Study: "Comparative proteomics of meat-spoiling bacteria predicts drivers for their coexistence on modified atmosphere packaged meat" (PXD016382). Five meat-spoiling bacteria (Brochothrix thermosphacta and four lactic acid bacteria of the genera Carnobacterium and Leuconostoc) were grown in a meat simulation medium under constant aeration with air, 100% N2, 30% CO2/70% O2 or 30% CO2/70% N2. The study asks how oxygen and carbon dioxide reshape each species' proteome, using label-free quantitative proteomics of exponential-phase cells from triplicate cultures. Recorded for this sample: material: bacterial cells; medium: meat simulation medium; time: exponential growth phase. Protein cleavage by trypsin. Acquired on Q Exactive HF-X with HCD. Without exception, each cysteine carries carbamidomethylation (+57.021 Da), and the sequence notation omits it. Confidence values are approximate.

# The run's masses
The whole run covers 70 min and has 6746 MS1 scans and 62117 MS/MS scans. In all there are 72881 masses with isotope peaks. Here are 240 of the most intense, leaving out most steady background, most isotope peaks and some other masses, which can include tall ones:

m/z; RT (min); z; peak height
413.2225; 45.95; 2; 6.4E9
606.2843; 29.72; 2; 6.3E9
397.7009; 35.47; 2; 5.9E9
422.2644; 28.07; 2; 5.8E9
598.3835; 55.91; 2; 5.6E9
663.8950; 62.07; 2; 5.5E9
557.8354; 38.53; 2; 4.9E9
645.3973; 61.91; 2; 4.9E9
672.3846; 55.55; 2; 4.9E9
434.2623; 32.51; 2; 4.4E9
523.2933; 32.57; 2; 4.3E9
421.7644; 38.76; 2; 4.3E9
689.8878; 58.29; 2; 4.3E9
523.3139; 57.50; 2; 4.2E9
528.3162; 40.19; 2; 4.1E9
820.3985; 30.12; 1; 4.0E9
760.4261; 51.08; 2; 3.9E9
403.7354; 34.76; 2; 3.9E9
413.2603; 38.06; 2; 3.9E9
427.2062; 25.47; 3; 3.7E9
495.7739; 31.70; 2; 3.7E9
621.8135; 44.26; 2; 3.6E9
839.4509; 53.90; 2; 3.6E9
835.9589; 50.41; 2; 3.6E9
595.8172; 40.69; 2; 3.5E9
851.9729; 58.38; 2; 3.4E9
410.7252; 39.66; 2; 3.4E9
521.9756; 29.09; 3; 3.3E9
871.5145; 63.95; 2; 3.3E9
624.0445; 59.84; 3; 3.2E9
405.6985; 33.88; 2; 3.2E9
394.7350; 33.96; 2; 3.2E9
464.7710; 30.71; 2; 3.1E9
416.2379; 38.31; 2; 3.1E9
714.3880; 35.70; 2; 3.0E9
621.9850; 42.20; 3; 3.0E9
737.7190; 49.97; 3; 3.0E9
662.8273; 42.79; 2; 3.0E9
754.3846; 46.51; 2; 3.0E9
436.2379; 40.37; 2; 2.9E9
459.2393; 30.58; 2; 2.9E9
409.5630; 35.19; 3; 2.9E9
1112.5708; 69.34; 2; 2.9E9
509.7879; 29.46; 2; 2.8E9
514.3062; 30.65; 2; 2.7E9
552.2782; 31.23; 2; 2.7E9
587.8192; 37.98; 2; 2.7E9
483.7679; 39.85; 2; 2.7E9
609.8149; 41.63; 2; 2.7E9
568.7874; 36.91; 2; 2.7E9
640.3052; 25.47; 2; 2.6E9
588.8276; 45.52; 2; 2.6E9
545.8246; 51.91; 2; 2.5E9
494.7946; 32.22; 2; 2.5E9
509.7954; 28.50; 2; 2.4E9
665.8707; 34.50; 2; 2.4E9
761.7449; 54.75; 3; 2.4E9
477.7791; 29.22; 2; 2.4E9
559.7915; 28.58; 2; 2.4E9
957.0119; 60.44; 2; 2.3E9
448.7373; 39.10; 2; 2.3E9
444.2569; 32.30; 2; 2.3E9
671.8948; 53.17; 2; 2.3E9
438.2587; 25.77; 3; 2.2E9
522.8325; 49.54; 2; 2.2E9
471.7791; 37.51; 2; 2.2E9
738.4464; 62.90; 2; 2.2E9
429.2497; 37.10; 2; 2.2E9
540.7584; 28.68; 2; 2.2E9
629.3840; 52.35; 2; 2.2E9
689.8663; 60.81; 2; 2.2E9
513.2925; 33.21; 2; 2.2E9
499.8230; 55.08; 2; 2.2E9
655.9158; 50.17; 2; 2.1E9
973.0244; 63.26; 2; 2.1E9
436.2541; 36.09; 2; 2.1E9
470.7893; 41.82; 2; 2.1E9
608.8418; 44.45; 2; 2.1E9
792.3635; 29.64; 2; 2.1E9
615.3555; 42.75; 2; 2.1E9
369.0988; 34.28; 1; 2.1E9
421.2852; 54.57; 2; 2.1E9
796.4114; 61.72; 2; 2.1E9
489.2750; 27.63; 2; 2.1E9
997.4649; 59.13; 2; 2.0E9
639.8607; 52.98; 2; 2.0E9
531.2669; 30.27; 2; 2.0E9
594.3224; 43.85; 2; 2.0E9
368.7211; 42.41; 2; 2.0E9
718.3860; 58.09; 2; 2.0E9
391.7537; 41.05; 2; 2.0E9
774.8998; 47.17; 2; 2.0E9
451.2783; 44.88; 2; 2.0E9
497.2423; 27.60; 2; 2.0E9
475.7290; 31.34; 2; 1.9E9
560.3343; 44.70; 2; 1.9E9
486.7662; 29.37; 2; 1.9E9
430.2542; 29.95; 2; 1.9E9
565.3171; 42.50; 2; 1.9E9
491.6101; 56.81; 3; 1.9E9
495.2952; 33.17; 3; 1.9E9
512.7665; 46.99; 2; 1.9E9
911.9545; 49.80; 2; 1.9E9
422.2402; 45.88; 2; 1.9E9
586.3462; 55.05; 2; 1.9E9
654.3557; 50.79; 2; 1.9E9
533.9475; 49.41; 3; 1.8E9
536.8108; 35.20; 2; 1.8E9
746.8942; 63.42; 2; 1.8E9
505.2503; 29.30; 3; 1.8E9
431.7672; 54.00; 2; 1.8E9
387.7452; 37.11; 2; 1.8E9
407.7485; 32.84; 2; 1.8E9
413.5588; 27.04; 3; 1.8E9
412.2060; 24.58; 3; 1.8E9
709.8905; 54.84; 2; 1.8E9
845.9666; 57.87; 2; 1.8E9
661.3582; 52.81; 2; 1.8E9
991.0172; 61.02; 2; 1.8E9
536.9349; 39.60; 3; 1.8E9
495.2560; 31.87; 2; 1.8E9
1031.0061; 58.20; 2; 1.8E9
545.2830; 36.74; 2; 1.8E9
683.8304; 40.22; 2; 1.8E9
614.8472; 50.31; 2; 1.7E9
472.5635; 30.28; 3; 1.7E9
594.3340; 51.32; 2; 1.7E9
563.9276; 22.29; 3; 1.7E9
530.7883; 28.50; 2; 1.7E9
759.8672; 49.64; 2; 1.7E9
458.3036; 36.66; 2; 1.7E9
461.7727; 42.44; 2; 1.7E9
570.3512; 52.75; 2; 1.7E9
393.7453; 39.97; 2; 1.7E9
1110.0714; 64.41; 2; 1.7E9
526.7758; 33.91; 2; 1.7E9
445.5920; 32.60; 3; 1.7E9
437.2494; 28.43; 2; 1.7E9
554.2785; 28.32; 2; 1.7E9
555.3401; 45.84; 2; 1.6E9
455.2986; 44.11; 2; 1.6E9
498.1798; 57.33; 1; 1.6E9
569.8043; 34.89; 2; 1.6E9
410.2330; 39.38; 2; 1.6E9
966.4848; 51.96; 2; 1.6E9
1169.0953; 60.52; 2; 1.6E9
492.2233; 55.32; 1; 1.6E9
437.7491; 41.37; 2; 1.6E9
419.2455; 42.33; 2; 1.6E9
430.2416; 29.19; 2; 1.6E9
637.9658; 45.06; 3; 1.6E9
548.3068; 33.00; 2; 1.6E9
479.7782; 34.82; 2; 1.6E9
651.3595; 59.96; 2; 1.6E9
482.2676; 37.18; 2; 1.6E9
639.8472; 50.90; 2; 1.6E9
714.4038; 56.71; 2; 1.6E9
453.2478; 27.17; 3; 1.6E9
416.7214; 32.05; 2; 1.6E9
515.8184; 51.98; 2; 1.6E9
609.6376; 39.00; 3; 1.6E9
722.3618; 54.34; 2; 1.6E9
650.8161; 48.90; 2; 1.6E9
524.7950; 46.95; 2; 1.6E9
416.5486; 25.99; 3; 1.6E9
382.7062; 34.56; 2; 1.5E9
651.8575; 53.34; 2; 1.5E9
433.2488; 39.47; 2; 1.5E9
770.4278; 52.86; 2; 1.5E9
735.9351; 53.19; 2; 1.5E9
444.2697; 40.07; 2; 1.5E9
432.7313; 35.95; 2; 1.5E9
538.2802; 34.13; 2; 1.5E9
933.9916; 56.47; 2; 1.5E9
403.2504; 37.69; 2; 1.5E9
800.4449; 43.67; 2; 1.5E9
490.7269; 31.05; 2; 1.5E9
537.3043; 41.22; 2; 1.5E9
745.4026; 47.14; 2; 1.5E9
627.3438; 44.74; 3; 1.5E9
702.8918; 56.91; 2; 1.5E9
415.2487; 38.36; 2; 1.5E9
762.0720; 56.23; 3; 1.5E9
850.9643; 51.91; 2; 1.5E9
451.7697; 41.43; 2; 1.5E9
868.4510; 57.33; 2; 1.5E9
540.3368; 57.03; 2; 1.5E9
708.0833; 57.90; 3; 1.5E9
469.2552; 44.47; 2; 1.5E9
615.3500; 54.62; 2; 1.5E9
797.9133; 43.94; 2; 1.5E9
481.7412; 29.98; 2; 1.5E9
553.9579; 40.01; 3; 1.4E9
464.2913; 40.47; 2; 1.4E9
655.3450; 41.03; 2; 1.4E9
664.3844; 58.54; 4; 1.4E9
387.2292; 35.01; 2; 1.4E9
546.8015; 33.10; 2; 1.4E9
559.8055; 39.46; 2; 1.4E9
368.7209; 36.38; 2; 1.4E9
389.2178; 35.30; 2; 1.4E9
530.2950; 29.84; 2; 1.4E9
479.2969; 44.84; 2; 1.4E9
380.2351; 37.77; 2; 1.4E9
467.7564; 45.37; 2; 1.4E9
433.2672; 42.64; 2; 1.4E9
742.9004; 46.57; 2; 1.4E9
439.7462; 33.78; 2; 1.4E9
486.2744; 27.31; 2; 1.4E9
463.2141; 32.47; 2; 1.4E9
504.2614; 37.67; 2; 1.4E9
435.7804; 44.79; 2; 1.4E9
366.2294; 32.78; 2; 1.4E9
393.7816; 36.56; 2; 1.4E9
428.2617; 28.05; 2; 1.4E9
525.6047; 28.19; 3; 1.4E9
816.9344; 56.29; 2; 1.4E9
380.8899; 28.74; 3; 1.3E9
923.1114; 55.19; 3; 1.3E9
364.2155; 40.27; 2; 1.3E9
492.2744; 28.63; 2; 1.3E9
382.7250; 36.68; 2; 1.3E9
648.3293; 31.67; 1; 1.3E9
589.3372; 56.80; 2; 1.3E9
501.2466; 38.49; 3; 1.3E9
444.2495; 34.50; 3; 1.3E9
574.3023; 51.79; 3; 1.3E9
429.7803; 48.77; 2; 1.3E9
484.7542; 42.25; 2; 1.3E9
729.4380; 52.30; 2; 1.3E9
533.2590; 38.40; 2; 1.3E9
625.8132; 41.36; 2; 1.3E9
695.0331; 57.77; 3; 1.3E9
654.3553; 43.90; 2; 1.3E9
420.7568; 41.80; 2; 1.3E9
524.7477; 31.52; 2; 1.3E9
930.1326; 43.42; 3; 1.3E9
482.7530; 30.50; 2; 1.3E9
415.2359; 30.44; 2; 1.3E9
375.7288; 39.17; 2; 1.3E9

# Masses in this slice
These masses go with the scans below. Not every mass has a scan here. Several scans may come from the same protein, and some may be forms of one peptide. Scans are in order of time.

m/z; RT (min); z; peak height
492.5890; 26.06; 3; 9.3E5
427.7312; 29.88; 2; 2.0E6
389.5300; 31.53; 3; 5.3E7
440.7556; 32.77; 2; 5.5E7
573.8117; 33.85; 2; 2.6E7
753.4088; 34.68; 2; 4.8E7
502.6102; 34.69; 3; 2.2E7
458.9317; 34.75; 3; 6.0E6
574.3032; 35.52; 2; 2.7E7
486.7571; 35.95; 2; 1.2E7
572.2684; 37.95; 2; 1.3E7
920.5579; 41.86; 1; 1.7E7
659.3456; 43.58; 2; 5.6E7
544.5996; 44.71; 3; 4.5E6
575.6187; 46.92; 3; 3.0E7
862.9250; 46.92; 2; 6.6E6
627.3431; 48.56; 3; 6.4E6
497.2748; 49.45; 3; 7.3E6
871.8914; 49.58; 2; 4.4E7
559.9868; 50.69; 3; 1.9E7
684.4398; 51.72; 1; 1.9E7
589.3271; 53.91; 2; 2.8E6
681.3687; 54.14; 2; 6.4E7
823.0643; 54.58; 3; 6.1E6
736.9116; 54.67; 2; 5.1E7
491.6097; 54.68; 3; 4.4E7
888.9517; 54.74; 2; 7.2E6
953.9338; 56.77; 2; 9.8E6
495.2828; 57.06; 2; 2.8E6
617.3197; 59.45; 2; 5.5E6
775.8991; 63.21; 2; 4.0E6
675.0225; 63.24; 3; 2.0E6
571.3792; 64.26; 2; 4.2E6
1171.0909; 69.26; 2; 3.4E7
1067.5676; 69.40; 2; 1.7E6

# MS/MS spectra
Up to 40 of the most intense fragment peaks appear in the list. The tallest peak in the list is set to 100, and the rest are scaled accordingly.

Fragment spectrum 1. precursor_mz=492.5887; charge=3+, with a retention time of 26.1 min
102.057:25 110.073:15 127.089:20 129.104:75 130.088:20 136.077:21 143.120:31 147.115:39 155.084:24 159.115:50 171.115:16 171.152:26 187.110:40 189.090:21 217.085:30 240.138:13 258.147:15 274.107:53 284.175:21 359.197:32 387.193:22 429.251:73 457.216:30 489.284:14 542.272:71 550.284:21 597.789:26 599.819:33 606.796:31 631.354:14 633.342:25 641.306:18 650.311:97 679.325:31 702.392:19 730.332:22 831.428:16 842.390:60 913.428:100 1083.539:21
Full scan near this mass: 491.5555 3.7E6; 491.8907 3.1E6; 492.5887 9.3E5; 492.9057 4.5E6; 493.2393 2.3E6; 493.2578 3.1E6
Hits:
1. TAVDWGISVPGDEK at M+2 (prob. 55%)
Protein: Methionine--tRNA ligase (metG, A0AB35FXN5, Leuconostoc gelidum), if the peptide is right
What each peak is: 147.12: y1 | 155.08: b2-H2O | 387.19: b4 | 1083.54: b11 | 130.09: y1-NH3 | 258.15: y2-H2O

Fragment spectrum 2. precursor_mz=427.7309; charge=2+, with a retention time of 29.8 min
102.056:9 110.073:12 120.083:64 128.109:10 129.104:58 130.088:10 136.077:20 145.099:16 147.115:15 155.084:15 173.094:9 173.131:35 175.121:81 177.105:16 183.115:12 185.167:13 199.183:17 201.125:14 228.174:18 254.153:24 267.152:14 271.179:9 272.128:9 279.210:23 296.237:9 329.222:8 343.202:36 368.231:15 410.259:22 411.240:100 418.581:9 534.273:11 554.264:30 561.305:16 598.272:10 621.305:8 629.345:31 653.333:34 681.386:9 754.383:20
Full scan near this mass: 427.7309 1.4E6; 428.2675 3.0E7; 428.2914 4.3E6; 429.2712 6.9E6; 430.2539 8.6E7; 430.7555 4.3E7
Hits:
1. VTVTYDR at M+1 (prob. 98%)
Protein: Bifunctional purine biosynthesis protein PurH (purH, A0A7Z8G6R3)
What each peak is: 175.12: y1 | 173.13: a2 | 653.33: y5 | 554.26: y4 | 754.38: y6 | 136.08: immonium Y | 201.13: b2 | 183.12: b2-H2O

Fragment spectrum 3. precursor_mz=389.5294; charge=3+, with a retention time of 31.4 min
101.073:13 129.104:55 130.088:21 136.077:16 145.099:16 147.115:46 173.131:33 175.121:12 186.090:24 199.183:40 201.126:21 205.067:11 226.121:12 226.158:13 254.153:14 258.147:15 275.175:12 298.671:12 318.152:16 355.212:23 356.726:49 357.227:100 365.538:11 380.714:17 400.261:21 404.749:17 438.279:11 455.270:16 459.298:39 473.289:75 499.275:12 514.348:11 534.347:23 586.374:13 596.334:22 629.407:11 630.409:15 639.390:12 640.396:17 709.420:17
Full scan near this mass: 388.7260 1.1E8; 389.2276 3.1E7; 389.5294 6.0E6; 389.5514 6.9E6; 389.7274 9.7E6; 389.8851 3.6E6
Hits:
1. TAYENLHYR (prob. 60%)
Protein: Cysteine--tRNA ligase (cysS, A0A2R7ZQV7), if the peptide is right
What each peak is: 136.08: immonium Y | 145.10: a2 | 175.12: y1

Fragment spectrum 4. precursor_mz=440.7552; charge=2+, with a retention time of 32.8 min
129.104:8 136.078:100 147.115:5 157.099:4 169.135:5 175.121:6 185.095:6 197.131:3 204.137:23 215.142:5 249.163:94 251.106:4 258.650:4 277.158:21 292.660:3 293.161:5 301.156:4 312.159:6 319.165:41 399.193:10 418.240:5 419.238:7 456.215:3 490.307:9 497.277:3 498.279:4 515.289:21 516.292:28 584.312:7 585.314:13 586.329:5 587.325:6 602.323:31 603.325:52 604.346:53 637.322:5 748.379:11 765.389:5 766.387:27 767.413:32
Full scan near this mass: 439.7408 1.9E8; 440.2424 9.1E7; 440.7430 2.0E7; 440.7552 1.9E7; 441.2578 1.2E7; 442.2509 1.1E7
Hits:
1. IYNTLTR (prob. 95%)
Protein: Cysteine--tRNA ligase (cysS, A0A2R7ZQV7)
What each peak is: 136.08: immonium Y | 249.16: a2 | 604.35: y5 | 767.41: y6 | 277.16: b2 | 490.31: y4 | 175.12: y1 | 587.33: b5-H2O | 215.14: int TL | 197.13: int TL-H2O

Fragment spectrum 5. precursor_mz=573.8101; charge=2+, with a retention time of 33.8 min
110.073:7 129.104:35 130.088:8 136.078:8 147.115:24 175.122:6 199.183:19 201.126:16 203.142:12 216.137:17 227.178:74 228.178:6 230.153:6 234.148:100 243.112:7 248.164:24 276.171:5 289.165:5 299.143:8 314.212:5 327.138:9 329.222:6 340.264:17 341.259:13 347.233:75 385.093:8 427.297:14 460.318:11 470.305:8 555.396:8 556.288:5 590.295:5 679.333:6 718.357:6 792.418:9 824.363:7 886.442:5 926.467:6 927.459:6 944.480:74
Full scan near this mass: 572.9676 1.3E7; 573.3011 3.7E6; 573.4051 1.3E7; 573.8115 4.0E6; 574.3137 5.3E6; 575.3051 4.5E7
Hits:
1. KVIETNGSDLA (prob. 90%)
Protein: 6-phospho-beta-glucosidase (CKN69_08430, A0A2R7ZZ76)
What each peak is: 944.48: b9 | 341.26: b3 | 203.14: y2 | 470.31: b4 | 927.46: b9-NH3 | 926.47: b9-H2O

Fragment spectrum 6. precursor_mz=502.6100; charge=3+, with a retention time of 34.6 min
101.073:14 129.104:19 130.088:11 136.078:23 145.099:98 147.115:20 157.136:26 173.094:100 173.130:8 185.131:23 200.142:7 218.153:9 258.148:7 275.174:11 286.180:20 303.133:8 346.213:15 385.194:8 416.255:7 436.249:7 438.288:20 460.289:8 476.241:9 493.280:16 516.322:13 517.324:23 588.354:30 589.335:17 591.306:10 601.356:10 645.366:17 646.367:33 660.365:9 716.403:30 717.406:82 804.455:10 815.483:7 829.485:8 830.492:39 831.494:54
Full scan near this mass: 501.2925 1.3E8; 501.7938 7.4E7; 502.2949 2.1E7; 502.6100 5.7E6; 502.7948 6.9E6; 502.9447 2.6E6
Hits:
1. RPIAYSGTAIEEAK (prob. 90%)
Protein: Cysteine--tRNA ligase (cysS, A0A2R7ZQV7)
What each peak is: 136.08: immonium Y | 147.12: y1 | 438.29: b4 | 129.10: y1-H2O | 130.09: y1-NH3 | 601.36: b5 | 476.24: y4 | 660.37: y6 | 218.15: y2 | 200.14: y2-H2O

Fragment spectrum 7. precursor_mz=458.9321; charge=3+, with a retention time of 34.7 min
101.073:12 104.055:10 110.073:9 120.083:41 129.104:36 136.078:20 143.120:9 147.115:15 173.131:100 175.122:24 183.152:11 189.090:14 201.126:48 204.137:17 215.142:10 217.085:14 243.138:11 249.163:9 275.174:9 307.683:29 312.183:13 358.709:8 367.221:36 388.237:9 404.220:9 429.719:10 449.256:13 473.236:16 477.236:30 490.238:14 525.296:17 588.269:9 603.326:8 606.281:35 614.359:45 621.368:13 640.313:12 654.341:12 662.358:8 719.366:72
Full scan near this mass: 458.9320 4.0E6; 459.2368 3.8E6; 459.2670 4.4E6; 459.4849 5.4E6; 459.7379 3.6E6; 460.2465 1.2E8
Hits:
1. KKEEFVPLEAGK (prob. 99%)
Protein: Cysteine--tRNA ligase (cysS, A0A2R7ZQV7)
What each peak is: 614.36: y6 | 120.08: immonium F | 129.10: b2++ | 307.68: y6++ | 204.14: y2 | 147.12: y1 | 275.17: y3 | 404.22: y4 | 662.36: b5
Probable second peptide in the scan: KMTELQGTSGFEHNVR (4+, m/z 459.23): 175.12: y1 | 388.24: y3 | 490.24: b4 | 525.30: y4 | 603.33: b5 | 654.34: y5

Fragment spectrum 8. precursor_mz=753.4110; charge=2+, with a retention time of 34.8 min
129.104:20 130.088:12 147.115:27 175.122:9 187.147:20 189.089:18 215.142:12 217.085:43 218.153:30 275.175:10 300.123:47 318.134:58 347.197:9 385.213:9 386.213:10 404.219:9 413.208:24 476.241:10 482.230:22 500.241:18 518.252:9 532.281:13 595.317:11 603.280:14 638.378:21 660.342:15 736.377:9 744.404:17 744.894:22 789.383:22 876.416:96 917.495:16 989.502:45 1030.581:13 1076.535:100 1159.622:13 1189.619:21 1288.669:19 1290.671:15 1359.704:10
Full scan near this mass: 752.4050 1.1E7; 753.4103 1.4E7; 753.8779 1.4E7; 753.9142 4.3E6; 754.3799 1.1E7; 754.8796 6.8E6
Same neutral mass as scan 6, in a different charge state and at about the same time. The peaks in common include scan 6's y1, y2 and y4.
Hits:
1. RPIAYSGTAIEEAK (prob. 90%)
Protein: Cysteine--tRNA ligase (cysS, A0A2R7ZQV7)
What each peak is: 218.15: y2 | 147.12: y1 | 744.89: precursor-NH3++ | 129.10: y1-H2O | 1288.67: b12 | 744.40: precursor-H2O++ | 917.50: b9 | 1030.58: b10 | 1159.62: b11 | 130.09: y1-NH3 | 476.24: y4 | 1359.70: b13 | 347.20: y3
Probable second peptide in the scan: SETLSLSEQQEQK (2+, m/z 753.88): 217.09: b2 | 275.18: y2 | 318.13: b3 | 404.22: y3 | 518.25: b5 | 532.28: y4 | 660.34: y5 | 789.38: y6 | 876.42: y7 | 989.50: y8 | 1076.54: y9 | 1189.62: y10 | 1290.67: y11

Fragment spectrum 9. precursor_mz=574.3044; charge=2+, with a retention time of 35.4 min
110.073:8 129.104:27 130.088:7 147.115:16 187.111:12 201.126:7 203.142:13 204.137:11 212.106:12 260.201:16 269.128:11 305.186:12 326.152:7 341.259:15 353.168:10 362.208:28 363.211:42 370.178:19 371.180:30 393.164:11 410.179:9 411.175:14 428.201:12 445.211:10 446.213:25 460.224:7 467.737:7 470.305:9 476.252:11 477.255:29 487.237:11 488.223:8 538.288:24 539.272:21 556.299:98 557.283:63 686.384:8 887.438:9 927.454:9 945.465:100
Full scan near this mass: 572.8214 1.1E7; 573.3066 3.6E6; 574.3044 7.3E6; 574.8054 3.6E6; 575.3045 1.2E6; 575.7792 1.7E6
Relative to scan 5, the neutral mass is about 0.99 Da heavier. Recurring here: scan 5's b3, b4 and y2. Shifted by that mass: scan 5's b9 to 945.47.
Hits:
1. KVIETN(deam)GSDLA (prob. 80%)
Protein: 6-phospho-beta-glucosidase (CKN69_08430, A0A2R7ZZ76), if the peptide is right
What each peak is: 945.47: b9 | 341.26: b3 | 203.14: y2 | 927.45: b9-H2O | 470.31: b4 | 686.38: b6

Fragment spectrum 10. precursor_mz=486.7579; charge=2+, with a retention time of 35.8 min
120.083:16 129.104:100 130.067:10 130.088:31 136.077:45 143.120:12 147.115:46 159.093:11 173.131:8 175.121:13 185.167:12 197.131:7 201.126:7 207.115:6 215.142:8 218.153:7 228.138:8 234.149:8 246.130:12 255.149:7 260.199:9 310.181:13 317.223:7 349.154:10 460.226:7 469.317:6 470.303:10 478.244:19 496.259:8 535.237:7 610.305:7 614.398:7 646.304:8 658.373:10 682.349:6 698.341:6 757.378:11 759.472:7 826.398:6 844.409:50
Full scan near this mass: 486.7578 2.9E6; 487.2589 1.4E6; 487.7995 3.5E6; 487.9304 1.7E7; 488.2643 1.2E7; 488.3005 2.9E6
Hits:
1. KSFNWYK (prob. 99%)
Protein: 6-phospho-beta-glucosidase (CKN69_08430, A0A2R7ZZ76)
What each peak is: 129.10: y1-H2O | 844.41: y6 | 147.12: y1 | 136.08: immonium Y | 130.09: y1-NH3 | 478.24: precursor-NH3++ | 120.08: immonium F | 310.18: y2 | 757.38: y5 | 159.09: immonium W | 349.15: int SFN | 646.30: b5-NH3 | 496.26: y3 | 610.31: y4 | 535.24: int SFNW | 460.23: b4-NH3 | 826.40: b6

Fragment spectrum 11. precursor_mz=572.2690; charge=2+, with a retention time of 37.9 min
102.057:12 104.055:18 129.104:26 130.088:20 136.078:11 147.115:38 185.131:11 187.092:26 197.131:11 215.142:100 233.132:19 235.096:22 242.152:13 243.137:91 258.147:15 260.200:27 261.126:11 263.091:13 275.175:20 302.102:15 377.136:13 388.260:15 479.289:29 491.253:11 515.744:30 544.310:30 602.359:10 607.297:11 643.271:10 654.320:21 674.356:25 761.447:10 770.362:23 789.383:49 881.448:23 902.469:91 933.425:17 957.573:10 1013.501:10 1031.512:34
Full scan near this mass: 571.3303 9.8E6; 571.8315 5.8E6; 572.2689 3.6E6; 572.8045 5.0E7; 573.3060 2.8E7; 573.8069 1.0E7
Hits:
1. MMNIYSEQK (prob. 99%)
Protein: Cysteine--tRNA ligase (cysS, A0A2R7ZQV7)
What each peak is: 147.12: y1 | 129.10: y1-H2O | 881.45: y7 | 235.10: a2 | 654.32: y5 | 130.09: y1-NH3 | 275.18: y2 | 104.06: immonium M | 258.15: y2-NH3 | 263.09: b2 | 377.14: b3 | 102.06: immonium E | 136.08: immonium Y | 491.25: y4

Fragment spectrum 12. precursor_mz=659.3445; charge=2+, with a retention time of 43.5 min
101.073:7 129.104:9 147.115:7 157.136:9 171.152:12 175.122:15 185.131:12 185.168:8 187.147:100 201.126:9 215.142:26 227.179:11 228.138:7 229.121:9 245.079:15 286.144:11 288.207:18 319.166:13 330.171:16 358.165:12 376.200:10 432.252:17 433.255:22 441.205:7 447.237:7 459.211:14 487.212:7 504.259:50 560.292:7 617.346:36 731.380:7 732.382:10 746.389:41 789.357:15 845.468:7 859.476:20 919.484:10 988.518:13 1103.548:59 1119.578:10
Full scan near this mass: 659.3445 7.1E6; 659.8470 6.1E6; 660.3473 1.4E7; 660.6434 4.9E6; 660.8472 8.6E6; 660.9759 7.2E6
Hits:
1. TIDELEIGASNR (prob. 99%)
Protein: Cysteine--tRNA ligase (cysS, A0A2R7ZQV7)
What each peak is: 187.15: a2 | 1103.55: y10 | 504.26: y5 | 746.39: y7 | 617.35: y6 | 215.14: b2 | 859.48: y8 | 330.17: b3 | 175.12: y1 | 245.08: int DE | 459.21: b4 | 988.52: y9 | 358.17: int IDE | 376.20: y3 | 201.13: int ID-CO | 229.12: int ID | 447.24: y4 | 441.21: b4-H2O | 487.21: int DELE

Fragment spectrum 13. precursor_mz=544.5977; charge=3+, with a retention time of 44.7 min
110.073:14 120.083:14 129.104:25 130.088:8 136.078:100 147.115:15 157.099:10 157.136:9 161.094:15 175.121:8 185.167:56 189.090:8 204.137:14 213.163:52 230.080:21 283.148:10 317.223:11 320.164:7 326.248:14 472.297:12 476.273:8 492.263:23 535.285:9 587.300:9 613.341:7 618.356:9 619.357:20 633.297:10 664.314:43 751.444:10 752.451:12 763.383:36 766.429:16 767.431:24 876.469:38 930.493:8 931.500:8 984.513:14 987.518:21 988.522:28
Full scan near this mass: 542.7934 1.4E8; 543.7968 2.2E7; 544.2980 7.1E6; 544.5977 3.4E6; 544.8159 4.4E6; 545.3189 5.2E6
Hits:
1. TSDNMVEEIHEVTK (prob. 90%)
Protein: Alpha/beta hydrolase (CKN69_05445, A0A7Z8CYQ6)
What each peak is: 129.10: y1-H2O | 161.09: a2 | 147.12: y1 | 984.51: y8 | 110.07: immonium H | 130.09: y1-NH3 | 189.09: b2 | 476.27: y4 | 613.34: y5

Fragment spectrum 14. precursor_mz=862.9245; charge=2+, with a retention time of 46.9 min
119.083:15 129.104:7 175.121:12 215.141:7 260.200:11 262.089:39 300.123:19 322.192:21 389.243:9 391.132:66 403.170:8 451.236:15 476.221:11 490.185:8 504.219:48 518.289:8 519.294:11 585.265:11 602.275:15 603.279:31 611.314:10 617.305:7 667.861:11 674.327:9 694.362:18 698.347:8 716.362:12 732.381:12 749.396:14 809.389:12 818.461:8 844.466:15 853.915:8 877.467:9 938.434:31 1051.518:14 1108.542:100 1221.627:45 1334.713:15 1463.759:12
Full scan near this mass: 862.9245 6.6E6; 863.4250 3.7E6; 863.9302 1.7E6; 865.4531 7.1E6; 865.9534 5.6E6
Hits:
1. TCELLGIEDKDEFR (prob. 99%)
Protein: Uncharacterized protein (CKN69_03965, A0A2R7ZU83)
What each peak is: 1108.54: y9 | 391.13: b3 | 504.22: b4 | 1221.63: y10 | 262.09: b2 | 938.43: y7 | 322.19: y2 | 694.36: y5 | 1334.71: y11 | 451.24: y3 | 1051.52: y8 | 175.12: y1 | 1463.76: y12 | 809.39: y6 | 732.38: y12++ | 667.86: y11++ | 476.22: a4 | 611.31: y10++ | 674.33: b6 | 403.17: int CEL | 853.92: precursor-H2O++ | 617.31: b5

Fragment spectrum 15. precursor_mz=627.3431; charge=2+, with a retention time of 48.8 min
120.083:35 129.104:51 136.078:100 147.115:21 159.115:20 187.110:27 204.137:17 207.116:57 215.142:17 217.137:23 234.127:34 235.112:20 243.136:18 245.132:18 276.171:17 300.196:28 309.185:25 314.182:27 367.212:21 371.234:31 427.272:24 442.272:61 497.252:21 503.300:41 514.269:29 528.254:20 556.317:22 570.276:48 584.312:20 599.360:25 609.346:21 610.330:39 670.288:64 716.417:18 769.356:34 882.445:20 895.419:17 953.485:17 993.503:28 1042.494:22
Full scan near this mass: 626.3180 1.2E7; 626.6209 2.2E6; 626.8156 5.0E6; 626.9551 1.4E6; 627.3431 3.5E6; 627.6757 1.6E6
Hits:
1. KFTDYLQPNK (prob. 40%)
Protein: Lipoprotein (KII88_09380, A0AB35G218, Leuconostoc gelidum), if the peptide is right
What each peak is: 136.08: immonium Y | 120.08: immonium F | 993.50: b8 | 599.36: y5 | 147.12: y1 | 497.25: b8++ | 276.17: b2

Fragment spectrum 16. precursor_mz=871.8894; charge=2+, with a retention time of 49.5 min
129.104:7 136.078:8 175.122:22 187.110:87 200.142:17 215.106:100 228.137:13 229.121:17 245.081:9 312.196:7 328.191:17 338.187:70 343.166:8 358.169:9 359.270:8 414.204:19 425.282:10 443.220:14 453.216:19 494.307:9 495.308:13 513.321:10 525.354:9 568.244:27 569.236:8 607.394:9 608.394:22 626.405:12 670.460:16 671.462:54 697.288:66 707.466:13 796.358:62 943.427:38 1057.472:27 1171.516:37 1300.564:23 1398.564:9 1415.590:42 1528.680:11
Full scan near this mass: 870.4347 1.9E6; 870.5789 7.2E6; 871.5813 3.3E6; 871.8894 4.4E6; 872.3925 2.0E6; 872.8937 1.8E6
Hits:
1. DVLDENNFVEDDYR (prob. 99%)
Protein: 6-phospho-beta-glucosidase (CKN69_08430, A0A2R7ZZ76)
What each peak is: 215.11: b2 | 187.11: a2 | 338.19: y2 | 697.29: y5 | 796.36: y6 | 1415.59: y11 | 943.43: y7 | 1171.52: y9 | 1057.47: y8 | 568.24: y4 | 1300.56: y10 | 175.12: y1 | 453.22: y3 | 328.19: b3 | 229.12: int LD | 443.22: b4 | 1528.68: y12 | 245.08: int DE | 1398.56: y11-NH3 | 136.08: immonium Y

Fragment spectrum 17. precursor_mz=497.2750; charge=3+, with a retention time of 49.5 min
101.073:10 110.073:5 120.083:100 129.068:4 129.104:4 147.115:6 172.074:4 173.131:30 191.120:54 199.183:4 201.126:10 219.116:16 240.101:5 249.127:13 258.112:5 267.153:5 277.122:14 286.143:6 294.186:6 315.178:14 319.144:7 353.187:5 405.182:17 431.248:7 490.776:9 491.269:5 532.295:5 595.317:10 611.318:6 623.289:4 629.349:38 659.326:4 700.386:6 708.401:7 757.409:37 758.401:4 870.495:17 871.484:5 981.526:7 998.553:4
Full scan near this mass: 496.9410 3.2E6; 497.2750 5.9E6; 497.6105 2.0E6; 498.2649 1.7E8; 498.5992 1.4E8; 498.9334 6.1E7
Hits:
1. SLGNFVLVHDM(ox)IK at M+1 (prob. 70%)
Protein: Cysteine--tRNA ligase (cysS, A0A2R7ZQV7), if the peptide is right
What each peak is: 120.08: immonium F | 173.13: a2 | 201.13: b2 | 319.14: int GNF | 147.12: y1 | 491.27: precursor-NH3+++ | 871.48: y7 | 110.07: immonium H | 129.10: y1-H2O | 758.40: y6 | 659.33: y5

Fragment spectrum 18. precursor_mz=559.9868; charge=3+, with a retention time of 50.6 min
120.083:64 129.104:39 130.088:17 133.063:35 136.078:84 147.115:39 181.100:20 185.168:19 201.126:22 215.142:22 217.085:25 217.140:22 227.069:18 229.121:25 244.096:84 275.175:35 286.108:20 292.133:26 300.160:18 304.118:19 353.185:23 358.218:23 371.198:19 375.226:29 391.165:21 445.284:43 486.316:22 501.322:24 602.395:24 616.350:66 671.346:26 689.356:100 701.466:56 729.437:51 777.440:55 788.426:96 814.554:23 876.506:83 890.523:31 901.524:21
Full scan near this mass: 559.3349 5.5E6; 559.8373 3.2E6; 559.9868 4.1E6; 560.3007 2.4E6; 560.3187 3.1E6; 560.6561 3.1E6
Hits:
1. YQKPLFIVEN(deam)GLGAK (prob. 98%)
Protein: 6-phospho-beta-glucosidase (CKN69_08430, A0A2R7ZZ76)
What each peak is: 689.36: y7 | 788.43: y8 | 136.08: immonium Y | 120.08: immonium F | 777.44: b6 | 445.28: y5 | 129.10: y1-H2O | 147.12: y1 | 275.18: y3 | 890.52: b7 | 292.13: b2 | 671.35: y7-H2O | 229.12: int VE | 358.22: int PLF | 201.13: y2-NH3 | 486.32: int KPLF | 130.09: y1-NH3

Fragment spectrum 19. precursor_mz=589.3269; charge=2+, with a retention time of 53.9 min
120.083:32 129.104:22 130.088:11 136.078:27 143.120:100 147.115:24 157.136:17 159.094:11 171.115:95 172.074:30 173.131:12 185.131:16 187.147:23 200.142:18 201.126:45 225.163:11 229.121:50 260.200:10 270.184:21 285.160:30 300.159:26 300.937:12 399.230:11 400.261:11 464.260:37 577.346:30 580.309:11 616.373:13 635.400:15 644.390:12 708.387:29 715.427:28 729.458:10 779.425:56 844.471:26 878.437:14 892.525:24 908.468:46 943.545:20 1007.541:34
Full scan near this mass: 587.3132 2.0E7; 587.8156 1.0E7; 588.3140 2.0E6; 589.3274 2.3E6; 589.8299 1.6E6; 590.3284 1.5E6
Hits:
1. AVVEAMLGM(ox)LK (prob. 99%)
Protein: Cysteine--tRNA ligase (cysS, A0A2R7ZQV7)
What each peak is: 143.12: a2 | 171.12: b2 | 779.43: y7 | 229.12: int VE | 908.47: y8 | 201.13: int VE-CO | 464.26: y4 | 1007.54: y9 | 577.35: y5 | 708.39: y6 | 715.43: y7-CH4SO | 844.47: y8-CH4SO | 300.16: int VEA | 147.12: y1 | 129.10: y1-H2O | 270.18: b3 | 943.55: y9-CH4SO | 644.39: y6-CH4SO | 400.26: y4-CH4SO | 399.23: b4 | 130.09: y1-NH3 | 260.20: y2

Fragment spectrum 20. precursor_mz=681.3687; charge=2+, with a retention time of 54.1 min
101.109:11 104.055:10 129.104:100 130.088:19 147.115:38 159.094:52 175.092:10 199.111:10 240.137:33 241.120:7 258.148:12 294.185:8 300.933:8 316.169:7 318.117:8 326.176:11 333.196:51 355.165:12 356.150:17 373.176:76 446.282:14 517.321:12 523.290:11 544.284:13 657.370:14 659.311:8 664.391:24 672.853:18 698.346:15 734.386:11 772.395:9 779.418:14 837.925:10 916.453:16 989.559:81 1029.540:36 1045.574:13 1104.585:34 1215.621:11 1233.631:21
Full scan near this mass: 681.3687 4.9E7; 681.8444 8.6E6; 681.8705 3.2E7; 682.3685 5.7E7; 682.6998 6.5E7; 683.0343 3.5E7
Hits:
1. KEDPIDFALWK (prob. 99%)
Protein: Cysteine--tRNA ligase (cysS, A0A2R7ZQV7)
What each peak is: 129.10: y1-H2O | 989.56: y8 | 373.18: b3 | 159.09: immonium W | 333.20: y2 | 147.12: y1 | 1029.54: b9 | 1104.59: y9 | 240.14: b2-H2O | 664.39: y5 | 1233.63: y10 | 130.09: y1-NH3 | 672.85: precursor-NH3++ | 356.15: b3-NH3 | 916.45: b8 | 698.35: b6 | 657.37: int PIDFAL | 446.28: y3 | 779.42: y6 | 544.28: y9-NH3++ | 517.32: y4 | 355.17: b3-H2O | 258.15: b2 | 1215.62: b10 | 326.18: int DPI | 101.11: a1 | 316.17: y2-NH3 | 241.12: b2-NH3

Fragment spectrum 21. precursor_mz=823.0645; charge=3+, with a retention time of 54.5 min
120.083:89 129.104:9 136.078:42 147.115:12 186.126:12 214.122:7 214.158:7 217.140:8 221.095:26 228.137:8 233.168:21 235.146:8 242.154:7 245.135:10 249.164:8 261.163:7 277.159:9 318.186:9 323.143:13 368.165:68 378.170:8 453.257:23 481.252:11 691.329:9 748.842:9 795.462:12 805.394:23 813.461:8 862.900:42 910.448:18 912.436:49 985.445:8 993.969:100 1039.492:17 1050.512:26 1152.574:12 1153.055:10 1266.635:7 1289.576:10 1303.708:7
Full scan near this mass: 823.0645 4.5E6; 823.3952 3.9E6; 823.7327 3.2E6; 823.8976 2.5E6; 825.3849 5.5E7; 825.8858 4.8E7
Hits:
1. YGFIYVDLDDNIEGSGNRYEK (prob. 99%)
Protein: 6-phospho-beta-glucosidase (CKN69_08430, A0A2R7ZZ76)
What each peak is: 993.97: y17++ | 120.08: immonium F | 368.17: b3 | 912.44: y16++ | 862.90: y15++ | 136.08: immonium Y | 221.10: b2 | 1050.51: y18++ | 805.39: y14++ | 453.26: a4 | 233.17: int FI-CO | 910.45: y8 | 1039.49: y9 | 1152.57: y10 | 147.12: y1 | 481.25: b4 | 748.84: y13++ | 691.33: y12++ | 318.19: int GFI | 277.16: int IY | 129.10: y1-H2O | 228.14: int NI | 249.16: int IY-CO | 378.17: int YVD | 1266.64: y11 | 261.16: int FI

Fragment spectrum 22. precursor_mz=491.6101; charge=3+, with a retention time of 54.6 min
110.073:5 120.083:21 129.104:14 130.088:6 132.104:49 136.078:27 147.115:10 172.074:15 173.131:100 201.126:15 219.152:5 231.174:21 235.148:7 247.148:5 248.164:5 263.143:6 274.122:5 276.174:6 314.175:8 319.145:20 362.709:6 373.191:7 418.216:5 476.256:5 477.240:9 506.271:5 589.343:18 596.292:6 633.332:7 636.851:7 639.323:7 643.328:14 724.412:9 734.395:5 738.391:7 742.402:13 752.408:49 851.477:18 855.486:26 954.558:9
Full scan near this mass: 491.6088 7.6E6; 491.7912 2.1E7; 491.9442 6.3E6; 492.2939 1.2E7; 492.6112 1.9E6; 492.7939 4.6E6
Hits:
1. SLGNFVLVHDMIK (prob. 99%)
Protein: Cysteine--tRNA ligase (cysS, A0A2R7ZQV7)
What each peak is: 173.13: a2 | 855.49: y7 | 120.08: immonium F | 319.15: int GNF | 201.13: b2 | 129.10: y1-H2O | 643.33: y5 | 742.40: y6 | 147.12: y1 | 954.56: y8 | 636.85: y11++ | 130.09: y1-NH3 | 418.22: int GNFV | 506.27: y4 | 110.07: immonium H

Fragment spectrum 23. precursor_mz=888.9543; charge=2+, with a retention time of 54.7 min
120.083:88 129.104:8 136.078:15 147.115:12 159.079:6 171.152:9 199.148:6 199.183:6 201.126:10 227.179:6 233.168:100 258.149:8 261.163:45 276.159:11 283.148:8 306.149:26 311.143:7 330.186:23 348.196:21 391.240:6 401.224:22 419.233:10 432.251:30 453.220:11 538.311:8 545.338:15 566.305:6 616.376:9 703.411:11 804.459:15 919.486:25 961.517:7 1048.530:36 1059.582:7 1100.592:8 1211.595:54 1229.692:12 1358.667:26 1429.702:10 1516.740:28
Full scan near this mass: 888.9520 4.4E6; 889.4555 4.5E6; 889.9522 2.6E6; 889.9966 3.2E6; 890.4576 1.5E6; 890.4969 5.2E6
Hits:
1. FISAFYEDTSALGVEK (prob. 99%)
Protein: Cysteine--tRNA ligase (cysS, A0A2R7ZQV7)
What each peak is: 233.17: a2 | 120.08: immonium F | 1211.60: y11 | 261.16: b2 | 1048.53: y10 | 432.25: y4 | 1516.74: y14 | 1358.67: y12 | 306.15: int SAF | 919.49: y9 | 330.19: b3-H2O | 401.22: b4-H2O | 348.20: b3 | 136.08: immonium Y | 804.46: y8 | 545.34: y5 | 147.12: y1 | 276.16: y2 | 703.41: y7 | 1429.70: y13 | 201.13: int IS | 419.23: b4 | 616.38: y6 | 258.15: y2-H2O | 283.15: int FY-CO | 538.31: a5 | 129.10: y1-H2O | 311.14: int FY | 566.31: b5 | 159.08: int SA | 391.24: a4

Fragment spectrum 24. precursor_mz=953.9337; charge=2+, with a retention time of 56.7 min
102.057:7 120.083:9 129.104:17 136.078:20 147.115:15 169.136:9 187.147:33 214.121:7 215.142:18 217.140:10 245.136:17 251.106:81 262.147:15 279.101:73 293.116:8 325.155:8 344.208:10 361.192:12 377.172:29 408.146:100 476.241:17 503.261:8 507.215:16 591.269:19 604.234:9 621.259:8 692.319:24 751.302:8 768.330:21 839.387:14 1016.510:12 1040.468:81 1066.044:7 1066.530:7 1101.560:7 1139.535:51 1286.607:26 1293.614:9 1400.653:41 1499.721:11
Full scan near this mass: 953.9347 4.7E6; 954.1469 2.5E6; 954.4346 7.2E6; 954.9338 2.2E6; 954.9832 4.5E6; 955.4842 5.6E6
Hits:
1. DYEVNFVSNFTDVDDK (prob. 99%)
Protein: Cysteine--tRNA ligase (cysS, A0A2R7ZQV7)
What each peak is: 408.15: b3 | 251.11: a2 | 1040.47: y9 | 279.10: b2 | 1139.54: y10 | 1400.65: y12 | 377.17: y3 | 1286.61: y11 | 692.32: y6 | 768.33: b6 | 136.08: immonium Y | 591.27: y5 | 476.24: y4 | 129.10: y1-H2O | 507.22: b4 | 262.15: y2 | 147.12: y1 | 839.39: y7 | 361.19: int VNF | 1499.72: y13 | 120.08: immonium F | 604.23: b5-NH3 | 751.30: b6-NH3 | 293.12: int YE | 621.26: b5 | 214.12: int VN | 102.06: immonium E

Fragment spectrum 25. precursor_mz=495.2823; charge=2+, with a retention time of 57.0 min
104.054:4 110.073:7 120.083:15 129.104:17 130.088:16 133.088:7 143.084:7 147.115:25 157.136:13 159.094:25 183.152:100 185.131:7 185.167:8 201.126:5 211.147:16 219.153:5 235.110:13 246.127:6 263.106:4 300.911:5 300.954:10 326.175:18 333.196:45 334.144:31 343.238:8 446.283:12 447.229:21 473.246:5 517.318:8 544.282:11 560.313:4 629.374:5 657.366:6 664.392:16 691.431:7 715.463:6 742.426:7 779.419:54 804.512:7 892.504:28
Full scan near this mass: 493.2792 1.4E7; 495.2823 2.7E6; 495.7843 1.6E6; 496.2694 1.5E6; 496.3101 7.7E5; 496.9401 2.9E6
Compared with scan 20, the neutral mass is about 372.17 Da lighter. The peaks in common include that scan's y1, y2, y3, y4, y5 and y6. Moved by the same mass: that scan's b6 to 326.18 (b3 here), b8 to 544.28 (b5 here), b9 to 657.37 (b6 here).
Hits:
1. PIDFALWK (prob. 99%)
Protein: Cysteine--tRNA ligase (cysS, A0A2R7ZQV7)
What each peak is: 183.15: a2 | 779.42: y6 | 333.20: y2 | 334.14: int DFA | 892.50: y7 | 159.09: immonium W | 147.12: y1 | 447.23: int IDFA | 326.18: b3 | 129.10: y1-H2O | 211.15: b2 | 664.39: y5 | 130.09: y1-NH3 | 120.08: immonium F | 157.14: int AL-CO | 235.11: int DF-CO | 446.28: y3 | 544.28: b5 | 517.32: y4 | 185.13: int AL | 657.37: b6 | 473.25: b4 | 629.37: a6 | 263.11: int DF

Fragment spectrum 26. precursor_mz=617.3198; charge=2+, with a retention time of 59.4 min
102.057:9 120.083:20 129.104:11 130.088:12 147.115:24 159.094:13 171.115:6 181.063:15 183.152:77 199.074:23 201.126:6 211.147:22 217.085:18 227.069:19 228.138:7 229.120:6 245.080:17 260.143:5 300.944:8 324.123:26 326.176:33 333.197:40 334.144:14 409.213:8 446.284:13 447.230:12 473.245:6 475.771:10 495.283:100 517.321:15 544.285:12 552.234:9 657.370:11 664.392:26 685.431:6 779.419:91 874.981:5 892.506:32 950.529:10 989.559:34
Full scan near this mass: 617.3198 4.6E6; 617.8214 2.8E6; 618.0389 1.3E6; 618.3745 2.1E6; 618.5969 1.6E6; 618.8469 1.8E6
Compared with scan 20, this peptide measures about 128.10 Da lighter. The peaks in common include scan 20's y1, y2, y3, y4, y5, y6 and y8. Shifted by that mass: scan 20's b3 to 245.08 (b2 here).
Hits:
1. EDPIDFALWK (prob. 99%)
Protein: Cysteine--tRNA ligase (cysS, A0A2R7ZQV7)
What each peak is: 495.28: y8++ | 779.42: y6 | 183.15: int PI-CO | 333.20: y2 | 989.56: y8 | 326.18: int DPI | 892.51: y7 | 324.12: b3-H2O | 664.39: y5 | 147.12: y1 | 211.15: int PI | 120.08: immonium F | 227.07: b2-H2O | 217.09: a2 | 245.08: b2 | 517.32: y4 | 334.14: int DFA | 159.09: immonium W | 446.28: y3 | 447.23: int IDFA | 544.29: y9-NH3++ | 130.09: y1-NH3 | 657.37: int PIDFAL | 129.10: y1-H2O | 552.23: b5-H2O | 102.06: a1 | 201.13: int ID-CO | 473.25: int PIDF | 229.12: int ID

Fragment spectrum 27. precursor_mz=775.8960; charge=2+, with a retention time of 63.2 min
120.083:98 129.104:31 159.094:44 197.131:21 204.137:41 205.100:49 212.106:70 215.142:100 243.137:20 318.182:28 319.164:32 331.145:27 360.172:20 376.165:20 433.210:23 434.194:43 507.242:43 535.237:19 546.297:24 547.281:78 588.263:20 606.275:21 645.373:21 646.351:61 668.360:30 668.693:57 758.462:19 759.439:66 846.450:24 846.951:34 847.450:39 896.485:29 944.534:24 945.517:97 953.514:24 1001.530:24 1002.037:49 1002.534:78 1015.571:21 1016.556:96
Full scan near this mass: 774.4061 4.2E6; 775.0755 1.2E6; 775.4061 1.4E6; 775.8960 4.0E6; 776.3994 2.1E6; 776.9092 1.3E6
Hits: unidentified

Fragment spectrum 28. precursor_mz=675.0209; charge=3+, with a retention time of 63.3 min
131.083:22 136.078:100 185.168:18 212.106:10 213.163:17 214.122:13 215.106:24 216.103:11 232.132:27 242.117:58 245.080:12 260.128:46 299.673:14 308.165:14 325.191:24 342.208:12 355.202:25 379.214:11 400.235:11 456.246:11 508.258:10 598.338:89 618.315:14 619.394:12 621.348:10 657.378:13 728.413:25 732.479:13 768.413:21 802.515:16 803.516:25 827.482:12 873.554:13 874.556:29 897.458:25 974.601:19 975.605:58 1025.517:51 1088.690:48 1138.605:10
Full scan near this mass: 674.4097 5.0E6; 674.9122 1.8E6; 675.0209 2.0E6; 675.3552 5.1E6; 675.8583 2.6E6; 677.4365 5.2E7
Hits: no peptide assigned

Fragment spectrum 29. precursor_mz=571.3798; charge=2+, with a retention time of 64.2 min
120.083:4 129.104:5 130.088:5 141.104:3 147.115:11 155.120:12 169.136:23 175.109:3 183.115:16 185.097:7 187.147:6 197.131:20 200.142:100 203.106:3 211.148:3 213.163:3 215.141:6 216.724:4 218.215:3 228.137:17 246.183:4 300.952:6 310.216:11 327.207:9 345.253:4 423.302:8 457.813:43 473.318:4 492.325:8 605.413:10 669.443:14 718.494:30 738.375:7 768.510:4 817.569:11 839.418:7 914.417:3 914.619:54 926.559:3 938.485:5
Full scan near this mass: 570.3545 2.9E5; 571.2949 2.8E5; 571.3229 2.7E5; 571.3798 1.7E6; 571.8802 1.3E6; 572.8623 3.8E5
Hits:
1. NLPVLLFVVK (prob. 99%)
Protein: Alpha/beta hydrolase (CKN69_05445, A0A7Z8CYQ6)
What each peak is: 200.14: a2 | 914.62: y8 | 457.81: y8++ | 718.49: y6 | 169.14: int PV-CO | 197.13: int PV | 228.14: b2 | 669.44: int PVLLFV | 817.57: y7 | 310.22: int LPV | 147.12: y1 | 605.41: y5 | 492.33: y4 | 423.30: int LPVL | 129.10: y1-H2O | 130.09: y1-NH3 | 473.32: int VLLF | 120.08: immonium F | 246.18: y2 | 345.25: y3 | 213.16: int VL | 211.15: int LP

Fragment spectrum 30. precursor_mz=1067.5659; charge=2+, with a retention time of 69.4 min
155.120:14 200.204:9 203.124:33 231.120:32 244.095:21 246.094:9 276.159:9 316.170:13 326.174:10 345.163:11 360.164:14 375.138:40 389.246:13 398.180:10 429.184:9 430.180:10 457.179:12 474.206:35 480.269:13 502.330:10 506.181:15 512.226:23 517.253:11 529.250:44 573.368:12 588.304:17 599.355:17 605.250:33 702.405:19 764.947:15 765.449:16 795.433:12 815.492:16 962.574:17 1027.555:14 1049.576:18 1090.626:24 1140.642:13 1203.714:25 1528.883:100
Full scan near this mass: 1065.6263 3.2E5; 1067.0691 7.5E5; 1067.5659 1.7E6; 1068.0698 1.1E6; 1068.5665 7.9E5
Hits:
1. VMENMPDIIQFIEALIEK at M+1 (prob. 99%)
Protein: Cysteine--tRNA ligase (cysS, A0A2R7ZQV7)
What each peak is: 1528.88: y13 | 375.14: int MEN | 474.21: b4 | 605.25: b5 | 203.12: a2 | 231.12: b2 | 1203.71: y10 | 1090.63: y9 | 244.10: int EN | 702.41: y6 | 962.57: y8 | 815.49: y7 | 765.45: y13++ M+1 | 506.18: int MENM | 764.95: y13++ | 360.16: b3 | 389.25: y3 | 573.37: y5 | 457.18: b4-NH3 | 502.33: y4 | 326.17: int PDI | 276.16: y2 | 246.09: int NM

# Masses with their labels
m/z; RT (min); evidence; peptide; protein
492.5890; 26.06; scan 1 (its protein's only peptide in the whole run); TAVDWGISVPGDEK at M+2 (uncertain); metG, if the peptide is right (rests on one peptide)
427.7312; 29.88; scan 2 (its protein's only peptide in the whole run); VTVTYDR at M+1; purH (rests on one peptide)
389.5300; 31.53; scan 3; TAYENLHYR (uncertain); cysS, if the peptide is right
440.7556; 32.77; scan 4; IYNTLTR; cysS
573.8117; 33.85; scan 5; KVIETNGSDLA; 6-phospho-beta-glucosidase (A0A2R7ZZ76)
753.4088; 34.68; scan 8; RPIAYSGTAIEEAK; cysS
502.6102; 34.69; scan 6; RPIAYSGTAIEEAK; cysS
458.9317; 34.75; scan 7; KKEEFVPLEAGK; cysS
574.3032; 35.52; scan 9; KVIETN(deam)GSDLA (uncertain); 6-phospho-beta-glucosidase (A0A2R7ZZ76), if the peptide is right
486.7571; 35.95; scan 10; KSFNWYK; 6-phospho-beta-glucosidase (A0A2R7ZZ76)
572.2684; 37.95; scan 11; MMNIYSEQK; cysS
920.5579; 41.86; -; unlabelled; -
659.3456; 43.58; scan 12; TIDELEIGASNR; cysS
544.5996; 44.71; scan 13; TSDNMVEEIHEVTK; Alpha/beta hydrolase (A0A7Z8CYQ6)
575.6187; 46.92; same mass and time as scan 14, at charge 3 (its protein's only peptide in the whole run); TCELLGIEDKDEFR; Uncharacterized protein (A0A2R7ZU83) (rests on one peptide)
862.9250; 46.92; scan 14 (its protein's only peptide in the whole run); TCELLGIEDKDEFR; Uncharacterized protein (A0A2R7ZU83) (rests on one peptide)
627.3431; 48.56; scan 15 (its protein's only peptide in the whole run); KFTDYLQPNK (only a guess); Lipoprotein (A0AB35G218), if the peptide is right (rests on one peptide)
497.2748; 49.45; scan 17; SLGNFVLVHDM(ox)IK at M+1 (uncertain); cysS, if the peptide is right
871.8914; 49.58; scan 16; DVLDENNFVEDDYR; 6-phospho-beta-glucosidase (A0A2R7ZZ76)
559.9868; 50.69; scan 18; YQKPLFIVEN(deam)GLGAK; 6-phospho-beta-glucosidase (A0A2R7ZZ76)
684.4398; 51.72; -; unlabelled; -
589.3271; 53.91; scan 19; AVVEAMLGM(ox)LK; cysS
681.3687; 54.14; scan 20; KEDPIDFALWK; cysS
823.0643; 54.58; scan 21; YGFIYVDLDDNIEGSGNRYEK; 6-phospho-beta-glucosidase (A0A2R7ZZ76)
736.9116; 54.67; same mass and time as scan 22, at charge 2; SLGNFVLVHDMIK; cysS
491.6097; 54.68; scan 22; SLGNFVLVHDMIK; cysS
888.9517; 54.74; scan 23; FISAFYEDTSALGVEK; cysS
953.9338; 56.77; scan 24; DYEVNFVSNFTDVDDK; cysS
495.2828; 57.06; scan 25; PIDFALWK; cysS
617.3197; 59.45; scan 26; EDPIDFALWK; cysS
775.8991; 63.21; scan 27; unlabelled; -
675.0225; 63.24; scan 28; unlabelled; -
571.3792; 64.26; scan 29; NLPVLLFVVK; Alpha/beta hydrolase (A0A7Z8CYQ6)
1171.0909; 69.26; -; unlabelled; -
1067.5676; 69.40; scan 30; VMENMPDIIQFIEALIEK at M+1; cysS

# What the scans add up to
- Scans 4, 6, 7, 8, 11, 12, 19, 20, 22, 23, 24, 25, 26 and 30: 13 peptides of Cysteine--tRNA ligase (cysS, A0A2R7ZQV7). These scans cover residues 4-22, 58-73, 92-107, 114-131, 158-169, 178-188, 275-287, 305-318, 382-390 and 395-405 of its 471 residues. Scans 3 and 17 may belong here too.
- Scans 5, 10, 16, 18 and 21: 5 peptides of 6-phospho-beta-glucosidase (CKN69_08430, A0A2R7ZZ76). These scans cover residues 371-399 and 443-481 of its 481 residues. Scan 9 may belong here too.
- Scans 13 and 29: 2 peptides of Alpha/beta hydrolase (CKN69_05445, A0A7Z8CYQ6). These scans cover residues 127-140 and 261-270 of its 320 residues.